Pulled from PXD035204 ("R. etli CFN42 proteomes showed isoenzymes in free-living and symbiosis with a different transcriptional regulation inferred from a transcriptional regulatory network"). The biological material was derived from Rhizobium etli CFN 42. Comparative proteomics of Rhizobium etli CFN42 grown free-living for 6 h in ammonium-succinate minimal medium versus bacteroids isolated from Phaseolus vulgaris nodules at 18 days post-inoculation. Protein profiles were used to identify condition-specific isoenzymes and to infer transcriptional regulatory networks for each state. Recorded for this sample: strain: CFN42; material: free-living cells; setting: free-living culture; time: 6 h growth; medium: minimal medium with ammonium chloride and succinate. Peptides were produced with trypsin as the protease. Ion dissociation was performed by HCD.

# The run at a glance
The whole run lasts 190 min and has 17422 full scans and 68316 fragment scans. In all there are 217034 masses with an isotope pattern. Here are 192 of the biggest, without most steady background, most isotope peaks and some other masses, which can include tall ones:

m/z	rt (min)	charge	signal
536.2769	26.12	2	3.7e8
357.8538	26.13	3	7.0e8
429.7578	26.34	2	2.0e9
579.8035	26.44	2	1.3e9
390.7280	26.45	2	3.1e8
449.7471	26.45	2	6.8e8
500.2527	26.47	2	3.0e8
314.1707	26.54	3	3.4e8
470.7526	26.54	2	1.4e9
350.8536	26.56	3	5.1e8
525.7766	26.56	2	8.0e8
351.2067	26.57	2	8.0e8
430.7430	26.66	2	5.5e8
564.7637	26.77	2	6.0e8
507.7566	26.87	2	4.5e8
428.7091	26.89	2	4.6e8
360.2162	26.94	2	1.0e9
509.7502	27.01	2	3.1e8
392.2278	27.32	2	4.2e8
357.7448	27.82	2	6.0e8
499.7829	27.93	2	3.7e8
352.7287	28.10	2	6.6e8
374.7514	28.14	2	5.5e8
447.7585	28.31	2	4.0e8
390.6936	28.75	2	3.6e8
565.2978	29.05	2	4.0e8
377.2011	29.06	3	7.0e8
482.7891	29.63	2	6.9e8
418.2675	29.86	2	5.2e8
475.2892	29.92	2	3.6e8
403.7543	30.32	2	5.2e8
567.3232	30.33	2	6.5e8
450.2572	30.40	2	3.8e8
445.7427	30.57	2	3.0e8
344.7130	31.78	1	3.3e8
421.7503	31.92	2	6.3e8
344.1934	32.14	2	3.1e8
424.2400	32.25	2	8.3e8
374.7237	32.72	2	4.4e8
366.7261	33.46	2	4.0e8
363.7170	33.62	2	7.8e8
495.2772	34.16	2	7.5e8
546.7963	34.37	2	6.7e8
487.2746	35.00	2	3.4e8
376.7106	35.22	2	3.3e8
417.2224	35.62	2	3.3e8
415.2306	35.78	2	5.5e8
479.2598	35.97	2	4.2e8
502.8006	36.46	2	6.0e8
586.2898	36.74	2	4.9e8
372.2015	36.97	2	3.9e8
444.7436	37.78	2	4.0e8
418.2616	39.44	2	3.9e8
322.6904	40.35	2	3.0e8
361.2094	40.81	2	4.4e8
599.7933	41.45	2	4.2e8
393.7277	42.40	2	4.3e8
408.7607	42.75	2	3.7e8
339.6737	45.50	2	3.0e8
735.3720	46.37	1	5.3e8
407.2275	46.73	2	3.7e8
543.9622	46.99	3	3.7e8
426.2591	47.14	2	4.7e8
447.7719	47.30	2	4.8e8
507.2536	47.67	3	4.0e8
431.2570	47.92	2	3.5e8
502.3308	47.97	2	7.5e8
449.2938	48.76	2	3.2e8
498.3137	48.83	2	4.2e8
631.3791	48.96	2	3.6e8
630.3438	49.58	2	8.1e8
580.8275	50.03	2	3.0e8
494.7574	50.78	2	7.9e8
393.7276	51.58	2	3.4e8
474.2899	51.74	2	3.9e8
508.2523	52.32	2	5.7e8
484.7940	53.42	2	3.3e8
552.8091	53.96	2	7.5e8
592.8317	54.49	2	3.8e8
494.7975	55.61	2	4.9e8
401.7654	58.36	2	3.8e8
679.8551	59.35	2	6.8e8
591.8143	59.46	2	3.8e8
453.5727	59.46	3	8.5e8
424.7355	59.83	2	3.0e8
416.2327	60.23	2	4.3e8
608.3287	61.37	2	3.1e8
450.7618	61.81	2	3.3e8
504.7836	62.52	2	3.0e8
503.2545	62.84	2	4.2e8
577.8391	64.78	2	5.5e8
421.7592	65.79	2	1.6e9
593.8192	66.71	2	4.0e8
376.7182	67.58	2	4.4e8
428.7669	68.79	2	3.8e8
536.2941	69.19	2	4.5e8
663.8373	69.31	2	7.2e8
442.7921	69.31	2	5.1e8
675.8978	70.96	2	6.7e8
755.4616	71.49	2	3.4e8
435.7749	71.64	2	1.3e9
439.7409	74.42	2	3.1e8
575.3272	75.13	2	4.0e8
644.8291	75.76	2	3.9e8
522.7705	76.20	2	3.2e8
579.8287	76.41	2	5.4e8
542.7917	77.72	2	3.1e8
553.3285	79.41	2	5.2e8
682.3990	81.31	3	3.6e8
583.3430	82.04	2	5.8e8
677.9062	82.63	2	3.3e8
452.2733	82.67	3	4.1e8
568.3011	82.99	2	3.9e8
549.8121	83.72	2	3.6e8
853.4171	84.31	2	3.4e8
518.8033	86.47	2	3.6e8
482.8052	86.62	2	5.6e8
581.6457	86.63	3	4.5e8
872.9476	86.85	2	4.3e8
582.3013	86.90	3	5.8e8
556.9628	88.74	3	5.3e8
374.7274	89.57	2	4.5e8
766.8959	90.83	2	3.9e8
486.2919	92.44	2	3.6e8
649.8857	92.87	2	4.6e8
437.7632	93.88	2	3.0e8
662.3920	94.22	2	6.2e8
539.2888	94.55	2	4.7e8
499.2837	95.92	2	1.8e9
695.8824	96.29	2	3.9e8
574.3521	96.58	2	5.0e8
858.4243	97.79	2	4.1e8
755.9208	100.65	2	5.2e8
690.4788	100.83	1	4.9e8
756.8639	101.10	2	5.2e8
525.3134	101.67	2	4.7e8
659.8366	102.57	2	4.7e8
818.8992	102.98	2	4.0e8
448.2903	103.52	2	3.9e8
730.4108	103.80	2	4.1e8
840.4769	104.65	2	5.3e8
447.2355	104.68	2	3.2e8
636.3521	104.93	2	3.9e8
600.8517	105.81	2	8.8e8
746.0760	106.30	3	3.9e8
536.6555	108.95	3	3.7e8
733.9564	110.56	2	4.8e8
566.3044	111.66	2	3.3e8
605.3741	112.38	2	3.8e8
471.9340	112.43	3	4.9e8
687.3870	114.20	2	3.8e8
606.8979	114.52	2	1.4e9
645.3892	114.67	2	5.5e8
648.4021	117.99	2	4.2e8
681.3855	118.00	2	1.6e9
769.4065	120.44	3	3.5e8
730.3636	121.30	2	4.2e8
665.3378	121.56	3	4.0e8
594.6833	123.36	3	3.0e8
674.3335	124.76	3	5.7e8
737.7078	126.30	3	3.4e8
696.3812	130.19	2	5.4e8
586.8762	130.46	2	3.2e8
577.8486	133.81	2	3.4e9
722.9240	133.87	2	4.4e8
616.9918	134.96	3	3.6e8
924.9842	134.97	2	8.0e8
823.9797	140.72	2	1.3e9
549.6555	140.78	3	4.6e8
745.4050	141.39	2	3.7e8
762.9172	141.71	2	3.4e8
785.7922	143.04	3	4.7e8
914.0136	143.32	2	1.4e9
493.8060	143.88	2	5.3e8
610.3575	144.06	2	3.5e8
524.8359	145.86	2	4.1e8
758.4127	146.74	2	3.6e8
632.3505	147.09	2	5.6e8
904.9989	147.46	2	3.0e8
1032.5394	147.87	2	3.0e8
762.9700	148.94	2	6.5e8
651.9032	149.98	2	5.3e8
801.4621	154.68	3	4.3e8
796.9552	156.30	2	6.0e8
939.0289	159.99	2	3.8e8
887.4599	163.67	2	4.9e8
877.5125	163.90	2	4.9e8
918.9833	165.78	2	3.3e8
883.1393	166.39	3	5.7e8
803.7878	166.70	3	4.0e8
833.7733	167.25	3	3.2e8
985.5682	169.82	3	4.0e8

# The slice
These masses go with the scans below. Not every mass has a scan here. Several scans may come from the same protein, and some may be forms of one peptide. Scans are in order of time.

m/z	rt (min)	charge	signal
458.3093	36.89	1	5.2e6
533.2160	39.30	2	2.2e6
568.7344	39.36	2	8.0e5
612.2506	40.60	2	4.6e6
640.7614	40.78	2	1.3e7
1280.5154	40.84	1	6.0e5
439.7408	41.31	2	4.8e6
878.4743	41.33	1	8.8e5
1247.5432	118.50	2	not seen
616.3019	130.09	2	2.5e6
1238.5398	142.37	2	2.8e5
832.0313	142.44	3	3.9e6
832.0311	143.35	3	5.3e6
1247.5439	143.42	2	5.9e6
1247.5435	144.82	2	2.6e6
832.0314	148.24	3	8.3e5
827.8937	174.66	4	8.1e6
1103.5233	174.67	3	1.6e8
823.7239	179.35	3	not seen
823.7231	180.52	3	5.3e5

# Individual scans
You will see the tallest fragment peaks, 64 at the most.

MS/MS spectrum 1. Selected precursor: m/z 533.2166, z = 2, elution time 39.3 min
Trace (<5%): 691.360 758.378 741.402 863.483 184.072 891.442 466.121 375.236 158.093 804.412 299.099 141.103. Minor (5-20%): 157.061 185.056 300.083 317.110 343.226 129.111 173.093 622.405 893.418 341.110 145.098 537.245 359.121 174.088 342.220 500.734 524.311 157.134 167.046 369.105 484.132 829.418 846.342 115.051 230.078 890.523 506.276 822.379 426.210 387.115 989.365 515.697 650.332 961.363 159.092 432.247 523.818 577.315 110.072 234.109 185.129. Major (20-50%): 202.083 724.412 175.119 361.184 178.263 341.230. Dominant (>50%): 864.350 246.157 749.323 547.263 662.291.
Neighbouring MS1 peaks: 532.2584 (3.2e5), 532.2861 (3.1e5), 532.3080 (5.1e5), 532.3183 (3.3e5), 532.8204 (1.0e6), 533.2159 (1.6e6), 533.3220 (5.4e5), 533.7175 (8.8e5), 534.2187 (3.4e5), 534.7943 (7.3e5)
Fragment assignments: 864.35 -> y7 | 246.16 -> y2 | 749.32 -> y6 | 547.26 -> y4 | 662.29 -> y5 | 202.08 -> b2 | 175.12 -> y1 | 361.18 -> y3 | 185.06 -> b2-NH3 | 300.08 -> b3-NH3 | 317.11 -> b3 | 174.09 -> a2 | 846.34 -> y7-H2O | 230.08 -> int. ND | 387.12 -> b4-NH3 | 961.36 -> y8-NH3 | 159.09 -> imm. W | 184.07 -> b2-H2O | 158.09 -> y1-NH3 | 299.10 -> b3-H2O
First choice: SNDSDWDAR, 99%
From: Porin (ropAch1, Q2KAI4)

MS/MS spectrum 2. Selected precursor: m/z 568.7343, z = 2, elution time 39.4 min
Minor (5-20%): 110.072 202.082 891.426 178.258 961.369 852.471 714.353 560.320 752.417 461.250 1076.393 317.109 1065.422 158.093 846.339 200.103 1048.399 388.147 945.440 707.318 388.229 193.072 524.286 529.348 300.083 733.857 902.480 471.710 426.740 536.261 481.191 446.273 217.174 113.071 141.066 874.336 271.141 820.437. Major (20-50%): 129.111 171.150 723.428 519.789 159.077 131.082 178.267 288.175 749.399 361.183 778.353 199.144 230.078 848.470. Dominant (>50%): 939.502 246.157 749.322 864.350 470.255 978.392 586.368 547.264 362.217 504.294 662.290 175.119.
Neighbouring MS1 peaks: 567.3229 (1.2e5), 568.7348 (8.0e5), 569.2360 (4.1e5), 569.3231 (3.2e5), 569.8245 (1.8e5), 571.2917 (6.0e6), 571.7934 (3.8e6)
Relative to scan 1, this peptide measures about 71.04 Da heavier. Recurring here: that scan's y1, y2, y3, y4, y5, y6 and y7. Shifted by that mass: that scan's b3 to 388.15 (b4 here).
Fragment assignments: 246.16 -> y2 | 749.32 -> y6 | 864.35 -> y7 | 978.39 -> y8 | 547.26 -> y4 | 662.29 -> y5 | 175.12 -> y1 | 159.08 -> b2 | 131.08 -> a2 | 361.18 -> y3 | 961.37 -> y8-NH3 | 317.11 -> int. SND | 1065.42 -> y9 | 158.09 -> y1-NH3 | 846.34 -> y7-H2O | 1048.40 -> y9-NH3 | 388.15 -> b4 | 481.19 -> y8-NH3(2+) | 141.07 -> b2-H2O
First choice: ASNDSDWDAR, 99%
From: Porin (ropAch1, Q2KAI4)

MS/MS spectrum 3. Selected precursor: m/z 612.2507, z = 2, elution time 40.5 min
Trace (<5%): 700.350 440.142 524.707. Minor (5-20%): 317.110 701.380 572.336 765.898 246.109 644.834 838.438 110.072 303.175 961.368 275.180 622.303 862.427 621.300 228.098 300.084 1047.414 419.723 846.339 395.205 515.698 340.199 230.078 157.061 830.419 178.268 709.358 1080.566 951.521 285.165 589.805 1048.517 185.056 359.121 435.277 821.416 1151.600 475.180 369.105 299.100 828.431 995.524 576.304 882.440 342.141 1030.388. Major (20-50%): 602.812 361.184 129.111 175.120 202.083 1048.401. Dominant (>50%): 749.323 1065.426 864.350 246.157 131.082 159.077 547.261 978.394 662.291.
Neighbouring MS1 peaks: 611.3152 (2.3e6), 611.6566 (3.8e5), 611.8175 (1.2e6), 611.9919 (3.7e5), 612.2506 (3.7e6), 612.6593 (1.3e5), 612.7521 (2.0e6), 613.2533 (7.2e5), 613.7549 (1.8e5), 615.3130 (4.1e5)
Relative to scan 2, this peptide measures about 87.03 Da heavier. Recurring here: scan 2's y2, y3, y4, y5, y6, y7, y8 and y9. Shifted by that mass: that scan's b2 to 246.11 (b3 here), b4 to 475.18 (b5 here).
Fragment assignments: 749.32 -> y6 | 1065.43 -> y9 | 864.35 -> y7 | 246.16 -> y2 | 131.08 -> a2 | 159.08 -> b2 | 547.26 -> y4 | 978.39 -> y8 | 662.29 -> y5 | 361.18 -> y3 | 175.12 -> y1 | 202.08 -> int. SN | 1048.40 -> y9-NH3 | 317.11 -> int. SND | 246.11 -> b3 | 961.37 -> y8-NH3 | 228.10 -> b3-H2O | 1047.41 -> y9-H2O | 846.34 -> y7-H2O | 230.08 -> int. ND | 475.18 -> b5 | 299.10 -> int. SND-H2O | 342.14 -> b4-H2O | 524.71 -> y9-NH3(2+)
First choice: SASNDSDWDAR, 99%
From: Porin (ropAch1, Q2KAI4)

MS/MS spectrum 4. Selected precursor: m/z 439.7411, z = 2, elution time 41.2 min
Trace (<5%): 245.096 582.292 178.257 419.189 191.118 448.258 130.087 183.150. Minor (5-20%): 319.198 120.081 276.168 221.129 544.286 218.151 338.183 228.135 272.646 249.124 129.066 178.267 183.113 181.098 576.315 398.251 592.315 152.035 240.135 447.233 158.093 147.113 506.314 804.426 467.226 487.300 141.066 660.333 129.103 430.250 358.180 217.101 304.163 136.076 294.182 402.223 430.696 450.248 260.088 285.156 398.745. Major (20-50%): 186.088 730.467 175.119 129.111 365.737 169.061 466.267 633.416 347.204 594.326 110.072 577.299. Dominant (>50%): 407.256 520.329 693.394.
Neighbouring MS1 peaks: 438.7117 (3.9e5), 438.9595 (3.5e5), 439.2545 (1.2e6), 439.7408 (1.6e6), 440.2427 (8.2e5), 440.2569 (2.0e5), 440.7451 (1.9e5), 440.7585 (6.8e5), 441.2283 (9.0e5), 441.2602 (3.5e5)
Fragment assignments: 693.39 -> y6 | 186.09 -> b2 | 169.06 -> b2-NH3 | 466.27 -> y4 | 347.20 -> y6(2+) | 594.33 -> y5 | 577.30 -> y5-NH3 | 319.20 -> y3 | 120.08 -> imm. F | 218.15 -> y2 | 576.32 -> y5-H2O | 158.09 -> a2 | 147.11 -> y1 | 804.43 -> y7-NH3 | 129.10 -> y1-H2O | 402.22 -> y7-H2O(2+) | 285.16 -> b3 | 448.26 -> y4-H2O | 130.09 -> y1-NH3
First choice: GQVQFTAK, 99%
From: Porin (ropAch1, Q2KAI4)

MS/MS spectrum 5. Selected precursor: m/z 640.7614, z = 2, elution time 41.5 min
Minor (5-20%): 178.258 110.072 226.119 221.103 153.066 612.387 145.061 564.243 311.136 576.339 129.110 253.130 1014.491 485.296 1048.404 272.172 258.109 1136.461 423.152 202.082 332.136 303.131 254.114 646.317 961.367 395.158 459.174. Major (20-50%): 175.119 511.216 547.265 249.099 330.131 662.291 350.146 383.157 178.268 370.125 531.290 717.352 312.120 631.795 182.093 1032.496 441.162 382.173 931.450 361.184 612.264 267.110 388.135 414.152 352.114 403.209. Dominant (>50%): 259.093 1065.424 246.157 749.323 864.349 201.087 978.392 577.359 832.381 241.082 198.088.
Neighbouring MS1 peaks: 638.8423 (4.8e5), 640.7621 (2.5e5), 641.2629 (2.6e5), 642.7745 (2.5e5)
Compared with scan 3, the neutral mass is about 57.02 Da heavier. Shared peaks include scan 3's y2, y3, y4, y5, y6, y7, y8 and y9. Moved by the same mass: scan 3's b3 to 303.13 (b4 here).
Fragment assignments: 1065.42 -> y9 | 246.16 -> y2 | 749.32 -> y6 | 864.35 -> y7 | 978.39 -> y8 | 198.09 -> b3-H2O | 175.12 -> y1 | 547.27 -> y4 | 662.29 -> y5 | 361.18 -> y3 | 145.06 -> b2 | 1048.40 -> y9-NH3 | 1136.46 -> y10 | 303.13 -> b4 | 961.37 -> y8-NH3
First choice: GSASNDSDWDAR, 99%
From: Porin (ropAch1, Q2KAI4)

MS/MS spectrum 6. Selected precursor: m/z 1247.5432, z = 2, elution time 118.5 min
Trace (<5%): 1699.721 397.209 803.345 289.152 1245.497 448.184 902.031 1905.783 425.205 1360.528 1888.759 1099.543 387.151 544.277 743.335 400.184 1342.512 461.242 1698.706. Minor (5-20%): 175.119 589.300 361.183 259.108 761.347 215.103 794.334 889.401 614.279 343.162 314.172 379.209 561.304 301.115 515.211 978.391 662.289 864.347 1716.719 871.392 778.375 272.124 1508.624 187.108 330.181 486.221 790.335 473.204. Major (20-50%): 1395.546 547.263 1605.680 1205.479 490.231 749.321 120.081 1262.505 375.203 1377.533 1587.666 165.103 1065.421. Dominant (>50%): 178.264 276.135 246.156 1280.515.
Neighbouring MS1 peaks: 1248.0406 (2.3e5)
Compared with scan 5, the neutral mass is about 1213.56 Da heavier. Shared peaks include that scan's y2, y3, y4, y5, y6, y7, y8 and y9.
Fragment assignments: 276.14 -> b2 | 246.16 -> y2 | 1280.52 -> y12 | 1395.55 -> y13 | 547.26 -> y4 | 1605.68 -> y15 | 1205.48 -> y11-H2O | 490.23 -> b4 | 749.32 -> y6 | 120.08 -> imm. F | 1262.51 -> y12-H2O | 375.20 -> b3 | 1377.53 -> y13-H2O | 1587.67 -> y15-H2O | 1065.42 -> y9 | 175.12 -> y1 | 589.30 -> b5 | 361.18 -> y3 | 259.11 -> b2-NH3 | 761.35 -> b7 | 215.10 -> int. VD | 794.33 -> y15-H2O(2+) | 889.40 -> b8 | 343.16 -> int. QVD | 314.17 -> int. VDV | 561.30 -> a5 | 301.12 -> int. GDQ | 978.39 -> y8 | 662.29 -> y5 | 864.35 -> y7 | 1716.72 -> y16-NH3 | 871.39 -> b8-H2O | 272.12 -> int. DVG | 1508.62 -> y14 | 187.11 -> int. VD-CO | 473.20 -> b4-NH3 | 803.35 -> y15(2+) | 1905.78 -> y18 | 1888.76 -> y18-NH3 | 1099.54 -> b10 | 387.15 -> int. DVGD | 743.34 -> b7-H2O | 400.18 -> int. VGDQ
First choice: FQVDVGDQPLN[Deamidated]GSASNDSDWDAR, 99%
From: Porin (ropAch1, Q2KAI4)

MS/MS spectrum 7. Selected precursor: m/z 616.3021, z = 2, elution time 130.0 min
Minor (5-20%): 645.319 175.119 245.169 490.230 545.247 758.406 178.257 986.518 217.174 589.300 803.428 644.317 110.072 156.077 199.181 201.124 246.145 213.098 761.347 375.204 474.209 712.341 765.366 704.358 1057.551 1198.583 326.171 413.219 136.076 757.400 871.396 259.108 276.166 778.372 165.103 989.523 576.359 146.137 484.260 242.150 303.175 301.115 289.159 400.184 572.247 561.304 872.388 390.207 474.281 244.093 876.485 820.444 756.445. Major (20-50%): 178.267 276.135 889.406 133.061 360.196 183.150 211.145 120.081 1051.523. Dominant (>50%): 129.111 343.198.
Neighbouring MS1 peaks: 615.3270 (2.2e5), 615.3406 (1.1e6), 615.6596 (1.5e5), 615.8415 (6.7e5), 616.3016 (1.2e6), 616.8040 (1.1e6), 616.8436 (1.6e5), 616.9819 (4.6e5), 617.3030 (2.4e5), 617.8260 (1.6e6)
Against scan 6, this peptide measures about 1262.48 Da lighter. Shared peaks include scan 6's b2, b3, b4, b5, b7 and b8. Shifted by that mass: scan 6's y13 to 133.06 (y1 here), y14 to 246.15 (y2 here), y15 to 343.20 (y3 here).
Fragment assignments: 343.20 -> y3 | 276.14 -> b2 | 889.41 -> b8 | 133.06 -> y1 | 120.08 -> imm. F | 490.23 -> b4 | 589.30 -> b5 | 246.15 -> y2 | 761.35 -> b7 | 375.20 -> b3 | 326.17 -> y3-NH3 | 871.40 -> b8-H2O | 259.11 -> b2-NH3 | 301.12 -> int. GDQ | 400.18 -> int. VGDQ | 561.30 -> a5 | 872.39 -> b8-NH3
First choice: FQVDVGDQPLN, 99%
From: Porin (ropAch1, Q2KAI4)

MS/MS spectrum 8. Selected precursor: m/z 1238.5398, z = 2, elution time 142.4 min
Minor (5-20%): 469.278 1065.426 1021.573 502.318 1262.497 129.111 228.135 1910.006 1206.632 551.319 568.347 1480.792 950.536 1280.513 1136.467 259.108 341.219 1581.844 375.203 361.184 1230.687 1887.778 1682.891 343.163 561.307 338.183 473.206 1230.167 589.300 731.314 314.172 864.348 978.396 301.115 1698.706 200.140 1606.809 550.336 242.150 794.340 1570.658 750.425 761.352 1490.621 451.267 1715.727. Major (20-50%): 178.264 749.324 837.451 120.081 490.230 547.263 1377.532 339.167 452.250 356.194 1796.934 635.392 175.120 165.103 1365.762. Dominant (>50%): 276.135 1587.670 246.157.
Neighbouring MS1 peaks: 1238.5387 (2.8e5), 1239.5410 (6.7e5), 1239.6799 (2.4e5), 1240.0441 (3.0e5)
Relative to scan 6, this peptide measures about 18.01 Da lighter. Recurring here: scan 6's y2, y3, y4, y6, y7, y8, y9 and y12. Shifted by that mass, divided by the ion's charge: that scan's y13 to 1377.53, y14 to 1490.62, y15 to 1587.67, y15(2+) to 794.34, y18 to 1887.78.
Fragment assignments: 276.14 -> b2 | 1587.67 -> y15 | 246.16 -> y2 | 749.32 -> y6 | 120.08 -> imm. F | 490.23 -> b4 | 547.26 -> y4 | 1377.53 -> y13 | 175.12 -> y1 | 1065.43 -> y9 | 1262.50 -> y12-H2O | 228.14 -> int. QV | 1280.51 -> y12 | 1136.47 -> y10 | 259.11 -> b2-NH3 | 375.20 -> b3 | 361.18 -> y3 | 1887.78 -> y18 | 343.16 -> int. QVD | 561.31 -> a5 | 473.21 -> b4-NH3 | 589.30 -> b5 | 731.31 -> y6-H2O | 314.17 -> int. VDV | 864.35 -> y7 | 978.40 -> y8 | 301.12 -> int. GDQ | 1698.71 -> y16-NH3 | 200.14 -> int. QV-CO | 794.34 -> y15(2+) | 1570.66 -> y15-NH3 | 761.35 -> b7 | 1490.62 -> y14 | 1715.73 -> y16
First choice: FQVDVGDQPLN[Ammonia-loss]GSASNDSDWDAR, 75%
From: Porin (ropAch1, Q2KAI4), if the peptide is right

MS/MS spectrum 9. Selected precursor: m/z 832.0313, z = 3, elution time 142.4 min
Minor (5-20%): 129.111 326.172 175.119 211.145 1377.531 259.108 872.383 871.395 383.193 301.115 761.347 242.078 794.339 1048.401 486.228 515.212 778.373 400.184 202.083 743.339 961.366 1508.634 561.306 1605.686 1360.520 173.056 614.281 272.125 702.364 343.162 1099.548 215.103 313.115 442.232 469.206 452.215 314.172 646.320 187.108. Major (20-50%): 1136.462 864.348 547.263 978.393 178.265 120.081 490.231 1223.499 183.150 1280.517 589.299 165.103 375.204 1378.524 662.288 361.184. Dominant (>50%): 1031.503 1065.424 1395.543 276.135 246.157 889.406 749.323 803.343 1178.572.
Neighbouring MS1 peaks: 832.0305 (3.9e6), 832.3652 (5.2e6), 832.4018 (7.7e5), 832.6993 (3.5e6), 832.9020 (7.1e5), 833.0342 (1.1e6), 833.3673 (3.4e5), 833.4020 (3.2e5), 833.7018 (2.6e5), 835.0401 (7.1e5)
Same neutral mass as scan 6, at another charge, but 24 min later. Recurring here: scan 6's y7, y8, y9, y12, y13, y14, y15 and y15(2+).
Fragment assignments: 1065.42 -> y9 | 1395.54 -> y13 | 276.14 -> b2 | 246.16 -> y2 | 889.41 -> b8 | 749.32 -> y6 | 803.34 -> y15(2+) | 1136.46 -> y10 | 864.35 -> y7 | 547.26 -> y4 | 978.39 -> y8 | 120.08 -> imm. F | 490.23 -> b4 | 1223.50 -> y11 | 183.15 -> int. PL-CO | 1280.52 -> y12 | 589.30 -> b5 | 375.20 -> b3 | 1378.52 -> y13-NH3 | 662.29 -> y5 | 361.18 -> y3 | 326.17 -> int. PLN[Deamidated] | 175.12 -> y1 | 211.15 -> int. PL | 1377.53 -> y13-H2O | 259.11 -> b2-NH3 | 872.38 -> b8-NH3 | 871.40 -> b8-H2O | 383.19 -> int. PLN[Deamidated]G | 301.12 -> int. GDQ | 761.35 -> b7 | 794.34 -> y15-H2O(2+) | 1048.40 -> y9-NH3 | 400.18 -> int. VGDQ | 202.08 -> int. SN | 743.34 -> b7-H2O | 961.37 -> y8-NH3 | 1508.63 -> y14 | 561.31 -> a5 | 1605.69 -> y15 | 173.06 -> int. GD | 272.13 -> int. DVG | 343.16 -> int. QVD | 1099.55 -> b10 | 215.10 -> int. VD | 442.23 -> int. QVDV | 314.17 -> int. VDV | 646.32 -> b6 | 187.11 -> int. VD-CO
First choice: FQVDVGDQPLN[Deamidated]GSASNDSDWDAR, 99%
From: Porin (ropAch1, Q2KAI4)

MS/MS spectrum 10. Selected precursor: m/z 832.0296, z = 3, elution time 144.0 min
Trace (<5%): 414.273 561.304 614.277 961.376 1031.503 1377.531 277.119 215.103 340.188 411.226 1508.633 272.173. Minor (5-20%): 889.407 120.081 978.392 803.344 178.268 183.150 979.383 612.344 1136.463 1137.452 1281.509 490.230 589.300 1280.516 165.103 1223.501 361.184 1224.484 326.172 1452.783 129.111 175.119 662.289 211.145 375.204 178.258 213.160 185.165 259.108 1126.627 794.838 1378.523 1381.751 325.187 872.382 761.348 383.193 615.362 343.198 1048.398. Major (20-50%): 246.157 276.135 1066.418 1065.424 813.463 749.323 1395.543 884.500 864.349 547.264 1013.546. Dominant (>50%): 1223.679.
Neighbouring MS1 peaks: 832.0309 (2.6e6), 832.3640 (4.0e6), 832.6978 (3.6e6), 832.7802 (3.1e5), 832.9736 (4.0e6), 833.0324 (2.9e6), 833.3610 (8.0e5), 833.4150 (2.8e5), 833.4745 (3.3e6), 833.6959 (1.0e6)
Same neutral mass as scan 6, at another charge, but 25 min later. The peaks in common include that scan's y6, y7, y8, y9, y12, y13, y14 and y15(2+).
Fragment assignments: 246.16 -> y2 | 276.14 -> b2 | 1066.42 -> y9+i | 1065.42 -> y9 | 749.32 -> y6 | 1395.54 -> y13 | 864.35 -> y7 | 547.26 -> y4 | 889.41 -> b8 | 120.08 -> imm. F | 978.39 -> y8 | 803.34 -> y15(2+) | 183.15 -> int. PL-CO | 1136.46 -> y10 | 1281.51 -> y12+i | 490.23 -> b4 | 589.30 -> b5 | 1280.52 -> y12 | 1223.50 -> y11 | 361.18 -> y3 | 326.17 -> int. PLN[Deamidated] | 175.12 -> y1 | 662.29 -> y5 | 211.15 -> int. PL | 375.20 -> b3 | 259.11 -> b2-NH3 | 794.84 -> y15-NH3(2+) | 1378.52 -> y13-NH3 | 872.38 -> b8-NH3 | 761.35 -> b7 | 383.19 -> int. PLN[Deamidated]G | 1048.40 -> y9-NH3 | 561.30 -> a5 | 961.38 -> y8-NH3 | 1377.53 -> y13-H2O | 215.10 -> int. VD | 1508.63 -> y14
First choice: FQVDVGDQPLN[Deamidated]GSASNDSDWDAR, 98%
From: Porin (ropAch1, Q2KAI4)

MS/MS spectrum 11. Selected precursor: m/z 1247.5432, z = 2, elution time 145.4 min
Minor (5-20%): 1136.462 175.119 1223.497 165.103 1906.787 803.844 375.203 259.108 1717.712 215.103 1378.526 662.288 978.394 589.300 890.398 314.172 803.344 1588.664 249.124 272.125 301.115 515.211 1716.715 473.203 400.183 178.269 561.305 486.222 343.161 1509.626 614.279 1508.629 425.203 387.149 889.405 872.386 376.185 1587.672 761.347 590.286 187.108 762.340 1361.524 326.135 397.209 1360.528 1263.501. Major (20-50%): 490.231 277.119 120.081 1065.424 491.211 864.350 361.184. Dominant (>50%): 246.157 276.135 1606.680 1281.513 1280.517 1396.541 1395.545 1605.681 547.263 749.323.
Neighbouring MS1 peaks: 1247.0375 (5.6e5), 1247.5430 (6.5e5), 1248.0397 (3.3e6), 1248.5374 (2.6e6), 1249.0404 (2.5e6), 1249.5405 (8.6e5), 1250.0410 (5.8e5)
Same precursor as scan 6, but 27 min later. Recurring here: that scan's y7, y8, y9, y12, y13, y14, y15 and y15(2+).
Fragment assignments: 246.16 -> y2 | 276.14 -> b2 | 1606.68 -> y15+i | 1281.51 -> y12+i | 1280.52 -> y12 | 1396.54 -> y13+i | 1395.55 -> y13 | 1605.68 -> y15 | 547.26 -> y4 | 749.32 -> y6 | 490.23 -> b4 | 120.08 -> imm. F | 1065.42 -> y9 | 864.35 -> y7 | 361.18 -> y3 | 1136.46 -> y10 | 175.12 -> y1 | 1223.50 -> y11 | 803.84 -> y15(2+)+i | 375.20 -> b3 | 259.11 -> b2-NH3 | 1717.71 -> y16-NH3+i | 215.10 -> int. VD | 1378.53 -> y13-NH3 | 662.29 -> y5 | 978.39 -> y8 | 589.30 -> b5 | 314.17 -> int. VDV | 803.34 -> y15(2+) | 1588.66 -> y15-NH3 | 272.13 -> int. DVG | 301.12 -> int. GDQ | 1716.72 -> y16-NH3 | 473.20 -> b4-NH3 | 400.18 -> int. VGDQ | 561.31 -> a5 | 343.16 -> int. QVD | 1509.63 -> y14+i | 1508.63 -> y14 | 387.15 -> int. DVGD | 889.41 -> b8 | 872.39 -> b8-NH3 | 1587.67 -> y15-H2O | 761.35 -> b7 | 187.11 -> int. VD-CO | 1263.50 -> y12-NH3
First choice: FQVDVGDQPLN[Deamidated]GSASNDSDWDAR, 98%
From: Porin (ropAch1, Q2KAI4)

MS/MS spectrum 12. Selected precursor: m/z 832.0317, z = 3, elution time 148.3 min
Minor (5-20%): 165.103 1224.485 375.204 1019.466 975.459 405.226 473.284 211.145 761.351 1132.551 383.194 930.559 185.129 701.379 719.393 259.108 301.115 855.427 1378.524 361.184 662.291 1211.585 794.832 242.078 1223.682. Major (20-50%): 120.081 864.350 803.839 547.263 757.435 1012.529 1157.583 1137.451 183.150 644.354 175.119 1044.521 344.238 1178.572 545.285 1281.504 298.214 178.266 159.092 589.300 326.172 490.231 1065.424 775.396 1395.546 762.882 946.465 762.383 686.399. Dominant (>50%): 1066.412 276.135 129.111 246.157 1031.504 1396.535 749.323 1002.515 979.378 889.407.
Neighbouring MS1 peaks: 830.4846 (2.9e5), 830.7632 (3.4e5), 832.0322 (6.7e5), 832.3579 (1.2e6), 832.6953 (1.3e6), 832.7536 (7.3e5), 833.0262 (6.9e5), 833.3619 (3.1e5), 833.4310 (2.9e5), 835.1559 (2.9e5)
Same precursor as scan 9, but 6 min later. A modification may sit on another residue here, which would move the fragments between the two sites. The peaks in common include scan 9's y1, y2, y3, y4, y5, y6, y7 and y13.
Fragment assignments: 1066.41 -> y9 | 276.14 -> b2 | 246.16 -> y2 | 749.32 -> y6 | 979.38 -> y8 | 889.41 -> b8 | 120.08 -> imm. F | 864.35 -> y7 | 547.26 -> y4 | 1137.45 -> y10 | 183.15 -> int. PL-CO | 175.12 -> y1 | 1281.50 -> y12 | 159.09 -> imm. W | 589.30 -> b5 | 490.23 -> b4 | 1395.55 -> y13 | 1224.49 -> y11 | 375.20 -> b3 | 211.15 -> int. PL | 761.35 -> b7 | 259.11 -> b2-NH3 | 301.12 -> int. GDQ | 1378.52 -> y13-NH3 | 361.18 -> y3 | 662.29 -> y5 | 794.83 -> y15-NH3(2+)
First choice: FQVDVGDQPLNGSASN[Deamidated]DSDWDAR, 99%
From: Porin (ropAch1, Q2KAI4)

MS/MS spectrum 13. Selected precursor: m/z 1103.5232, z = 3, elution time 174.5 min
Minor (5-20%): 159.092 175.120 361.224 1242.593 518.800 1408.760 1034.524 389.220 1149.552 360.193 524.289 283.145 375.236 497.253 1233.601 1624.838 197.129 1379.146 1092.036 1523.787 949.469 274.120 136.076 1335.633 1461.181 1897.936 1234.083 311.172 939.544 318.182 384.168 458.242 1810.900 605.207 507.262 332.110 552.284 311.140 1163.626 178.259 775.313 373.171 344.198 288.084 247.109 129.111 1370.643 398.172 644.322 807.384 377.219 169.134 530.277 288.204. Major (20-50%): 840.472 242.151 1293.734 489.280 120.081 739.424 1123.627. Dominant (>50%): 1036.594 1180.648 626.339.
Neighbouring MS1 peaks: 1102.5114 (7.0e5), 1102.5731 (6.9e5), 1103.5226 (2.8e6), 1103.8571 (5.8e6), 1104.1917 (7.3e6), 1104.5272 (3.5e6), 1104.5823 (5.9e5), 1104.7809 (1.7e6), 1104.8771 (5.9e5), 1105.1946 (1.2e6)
Fragment assignments: 1036.59 -> y9 | 1180.65 -> y11 | 626.34 -> y5 | 840.47 -> y7 | 242.15 -> b3 | 1293.73 -> y12 | 489.28 -> y4 | 120.08 -> imm. F | 739.42 -> y6 | 1123.63 -> y10 | 159.09 -> imm. W | 175.12 -> y1 | 361.22 -> a4 | 1242.59 -> y23(2+) | 518.80 -> y9(2+) | 1408.76 -> y13 | 1034.52 -> y20(2+) | 389.22 -> b4 | 1149.55 -> y22(2+) | 524.29 -> a5 | 283.15 -> int. FY-CO | 375.24 -> y3 | 1624.84 -> y15 | 197.13 -> int. PV | 1379.15 -> y25(2+) | 1092.04 -> y21(2+) | 1523.79 -> y14 | 949.47 -> y18(2+) | 274.12 -> int. SW | 136.08 -> imm. Y | 1335.63 -> y24(2+) | 1897.94 -> y18 | 1234.08 -> y23-NH3(2+) | 939.54 -> y8 | 318.18 -> int. GLF | 1810.90 -> y17 | 332.11 -> int. TDD | 552.28 -> b5 | 311.14 -> int. FY | 1163.63 -> y11-NH3 | 373.17 -> int. WW | 288.08 -> int. DDG | 1370.64 -> y25-NH3(2+) | 398.17 -> int. FYS | 807.38 -> b7-H2O | 169.13 -> int. PV-CO | 288.20 -> y2
First choice: AGLFYSWWDDGLSGETDDIGSPVTLHNSIR, 60%; AGLFYSWWDDGLSGETDDIGSPVTLHNSLR, 35%
From: Porin (ropAch1, Q2KAI4)

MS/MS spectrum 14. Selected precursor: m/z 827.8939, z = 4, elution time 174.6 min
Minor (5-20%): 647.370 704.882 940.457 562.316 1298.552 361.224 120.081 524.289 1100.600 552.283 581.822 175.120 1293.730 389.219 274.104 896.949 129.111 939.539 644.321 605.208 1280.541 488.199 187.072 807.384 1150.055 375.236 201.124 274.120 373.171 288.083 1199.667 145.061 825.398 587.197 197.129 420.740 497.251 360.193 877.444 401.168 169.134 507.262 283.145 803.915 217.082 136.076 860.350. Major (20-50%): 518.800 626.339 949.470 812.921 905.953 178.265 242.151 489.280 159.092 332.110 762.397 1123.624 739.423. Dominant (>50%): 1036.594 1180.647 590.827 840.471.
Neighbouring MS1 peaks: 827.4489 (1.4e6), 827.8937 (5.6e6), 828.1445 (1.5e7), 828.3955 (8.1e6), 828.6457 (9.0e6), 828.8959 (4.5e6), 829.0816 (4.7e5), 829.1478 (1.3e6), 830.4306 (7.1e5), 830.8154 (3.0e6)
Fragment assignments: 1036.59 -> y9 | 1180.65 -> y11 | 590.83 -> y11(2+) | 840.47 -> y7 | 518.80 -> y9(2+) | 626.34 -> y5 | 949.47 -> y18(2+) | 812.92 -> y15(2+) | 905.95 -> y17(2+) | 242.15 -> b3 | 489.28 -> y4 | 159.09 -> imm. W | 332.11 -> int. TDD | 762.40 -> y14(2+) | 1123.62 -> y10 | 739.42 -> y6 | 647.37 -> y12(2+) | 704.88 -> y13(2+) | 940.46 -> y18-H2O(2+) | 562.32 -> y10(2+) | 1298.55 -> b11 | 361.22 -> a4 | 120.08 -> imm. F | 524.29 -> a5 | 552.28 -> b5 | 581.82 -> y11-H2O(2+) | 175.12 -> y1 | 1293.73 -> y12 | 389.22 -> b4 | 274.10 -> int. SGE | 896.95 -> y17-H2O(2+) | 939.54 -> y8 | 1280.54 -> b11-H2O | 187.07 -> int. GE | 807.38 -> b7-H2O | 375.24 -> y3 | 201.12 -> int. LS | 274.12 -> int. SW | 373.17 -> int. DGLS | 288.08 -> int. DDG | 145.06 -> int. SG | 825.40 -> b7 | 197.13 -> int. PV | 420.74 -> y7(2+) | 877.44 -> y16(2+) | 401.17 -> int. DDGL | 169.13 -> int. PV-CO | 803.92 -> y15-H2O(2+) | 217.08 -> int. TD | 136.08 -> imm. Y
First choice: AGLFYSWWDDGLSGETDDIGSPVTLHNSIR, 60%; AGLFYSWWDDGLSGETDDIGSPVTLHNSLR, 35%
From: Porin (ropAch1, Q2KAI4)

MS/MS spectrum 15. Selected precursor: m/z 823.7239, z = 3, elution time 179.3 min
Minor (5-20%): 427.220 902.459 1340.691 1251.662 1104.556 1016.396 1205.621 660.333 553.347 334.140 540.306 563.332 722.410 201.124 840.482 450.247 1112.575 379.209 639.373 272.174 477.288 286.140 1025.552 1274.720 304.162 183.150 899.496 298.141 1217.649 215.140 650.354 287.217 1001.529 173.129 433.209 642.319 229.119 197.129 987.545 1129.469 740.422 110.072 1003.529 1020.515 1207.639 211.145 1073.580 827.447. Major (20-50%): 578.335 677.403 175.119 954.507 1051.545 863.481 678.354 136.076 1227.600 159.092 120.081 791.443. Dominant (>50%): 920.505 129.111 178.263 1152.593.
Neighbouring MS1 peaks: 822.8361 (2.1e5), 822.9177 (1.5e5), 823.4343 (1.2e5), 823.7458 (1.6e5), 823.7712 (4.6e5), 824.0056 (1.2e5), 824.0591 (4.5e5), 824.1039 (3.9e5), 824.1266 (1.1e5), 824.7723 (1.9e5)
Fragment assignments: 175.12 -> y1 | 954.51 -> y8 | 678.35 -> y6 | 136.08 -> imm. Y | 1227.60 -> y11 | 120.08 -> imm. F | 791.44 -> y7 | 1340.69 -> y12 | 1016.40 -> b10 | 563.33 -> y5 | 450.25 -> y4 | 1112.58 -> y10 | 379.21 -> y3 | 1025.55 -> y9 | 1129.47 -> b11
First choice: NADNATDQDAILDSAYLDIAGFR, 99%
From: Porin (ropAch1, Q2KAI4)

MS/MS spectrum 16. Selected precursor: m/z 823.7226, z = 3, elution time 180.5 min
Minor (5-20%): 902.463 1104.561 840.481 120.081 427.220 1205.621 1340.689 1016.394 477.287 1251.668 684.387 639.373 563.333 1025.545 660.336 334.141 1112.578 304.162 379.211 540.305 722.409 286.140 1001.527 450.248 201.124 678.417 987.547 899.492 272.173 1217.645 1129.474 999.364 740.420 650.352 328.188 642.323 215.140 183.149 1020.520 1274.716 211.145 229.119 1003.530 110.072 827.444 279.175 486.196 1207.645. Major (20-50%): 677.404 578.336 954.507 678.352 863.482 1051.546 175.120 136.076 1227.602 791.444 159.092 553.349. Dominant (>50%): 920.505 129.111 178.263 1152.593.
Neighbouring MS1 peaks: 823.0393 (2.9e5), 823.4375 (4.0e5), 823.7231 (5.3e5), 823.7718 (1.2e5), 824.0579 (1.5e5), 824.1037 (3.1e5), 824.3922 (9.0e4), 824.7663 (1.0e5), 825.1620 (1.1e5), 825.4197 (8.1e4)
The same precursor as scan 15. Recurring here: scan 15's y4, y5, y7, y8, y9, y10, y11 and y12.
Fragment assignments: 954.51 -> y8 | 175.12 -> y1 | 136.08 -> imm. Y | 1227.60 -> y11 | 791.44 -> y7 | 120.08 -> imm. F | 1340.69 -> y12 | 1016.39 -> b10 | 563.33 -> y5 | 1025.55 -> y9 | 1112.58 -> y10 | 379.21 -> y3 | 450.25 -> y4 | 1129.47 -> b11 | 999.36 -> b10-NH3 | 486.20 -> b5
First choice: NADNATDQDAILDSAYLDIAGFR, 99%
From: Porin (ropAch1, Q2KAI4)

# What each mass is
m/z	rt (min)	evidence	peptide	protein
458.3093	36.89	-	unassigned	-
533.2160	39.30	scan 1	SNDSDWDAR	ropAch1
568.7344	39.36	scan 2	ASNDSDWDAR	ropAch1
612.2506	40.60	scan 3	SASNDSDWDAR	ropAch1
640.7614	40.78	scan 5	GSASNDSDWDAR	ropAch1
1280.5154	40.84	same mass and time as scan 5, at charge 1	GSASNDSDWDAR	ropAch1
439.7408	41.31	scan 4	GQVQFTAK	ropAch1
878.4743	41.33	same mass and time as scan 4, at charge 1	GQVQFTAK	ropAch1
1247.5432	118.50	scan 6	FQVDVGDQPLN[Deamidated]GSASNDSDWDAR	ropAch1
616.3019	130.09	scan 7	FQVDVGDQPLN	ropAch1
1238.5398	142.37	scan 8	FQVDVGDQPLN[Ammonia-loss]GSASNDSDWDAR (uncertain)	ropAch1, if the peptide is right
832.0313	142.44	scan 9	FQVDVGDQPLN[Deamidated]GSASNDSDWDAR	ropAch1
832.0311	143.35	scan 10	FQVDVGDQPLN[Deamidated]GSASNDSDWDAR	ropAch1
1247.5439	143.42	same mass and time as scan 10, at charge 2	FQVDVGDQPLN[Deamidated]GSASNDSDWDAR	ropAch1
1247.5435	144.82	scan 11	FQVDVGDQPLN[Deamidated]GSASNDSDWDAR	ropAch1
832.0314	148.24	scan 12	FQVDVGDQPLNGSASN[Deamidated]DSDWDAR	ropAch1
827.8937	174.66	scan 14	AGLFYSWWDDGLSGETDDIGSPVTLHNSIR (I or L uncertain)	ropAch1
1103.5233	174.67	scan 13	AGLFYSWWDDGLSGETDDIGSPVTLHNSIR (I or L uncertain)	ropAch1
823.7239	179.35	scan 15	NADNATDQDAILDSAYLDIAGFR	ropAch1
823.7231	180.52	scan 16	NADNATDQDAILDSAYLDIAGFR	ropAch1

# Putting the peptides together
- Scans 1, 2, 3, 4, 5, 6, 7, 9, 10, 11, 12, 13, 14, 15 and 16: 9 peptides of Porin (ropAch1, Q2KAI4). These scans cover residues 65-87, 90-97 and 114-166 of its 340 residues. Scan 8 may belong here too.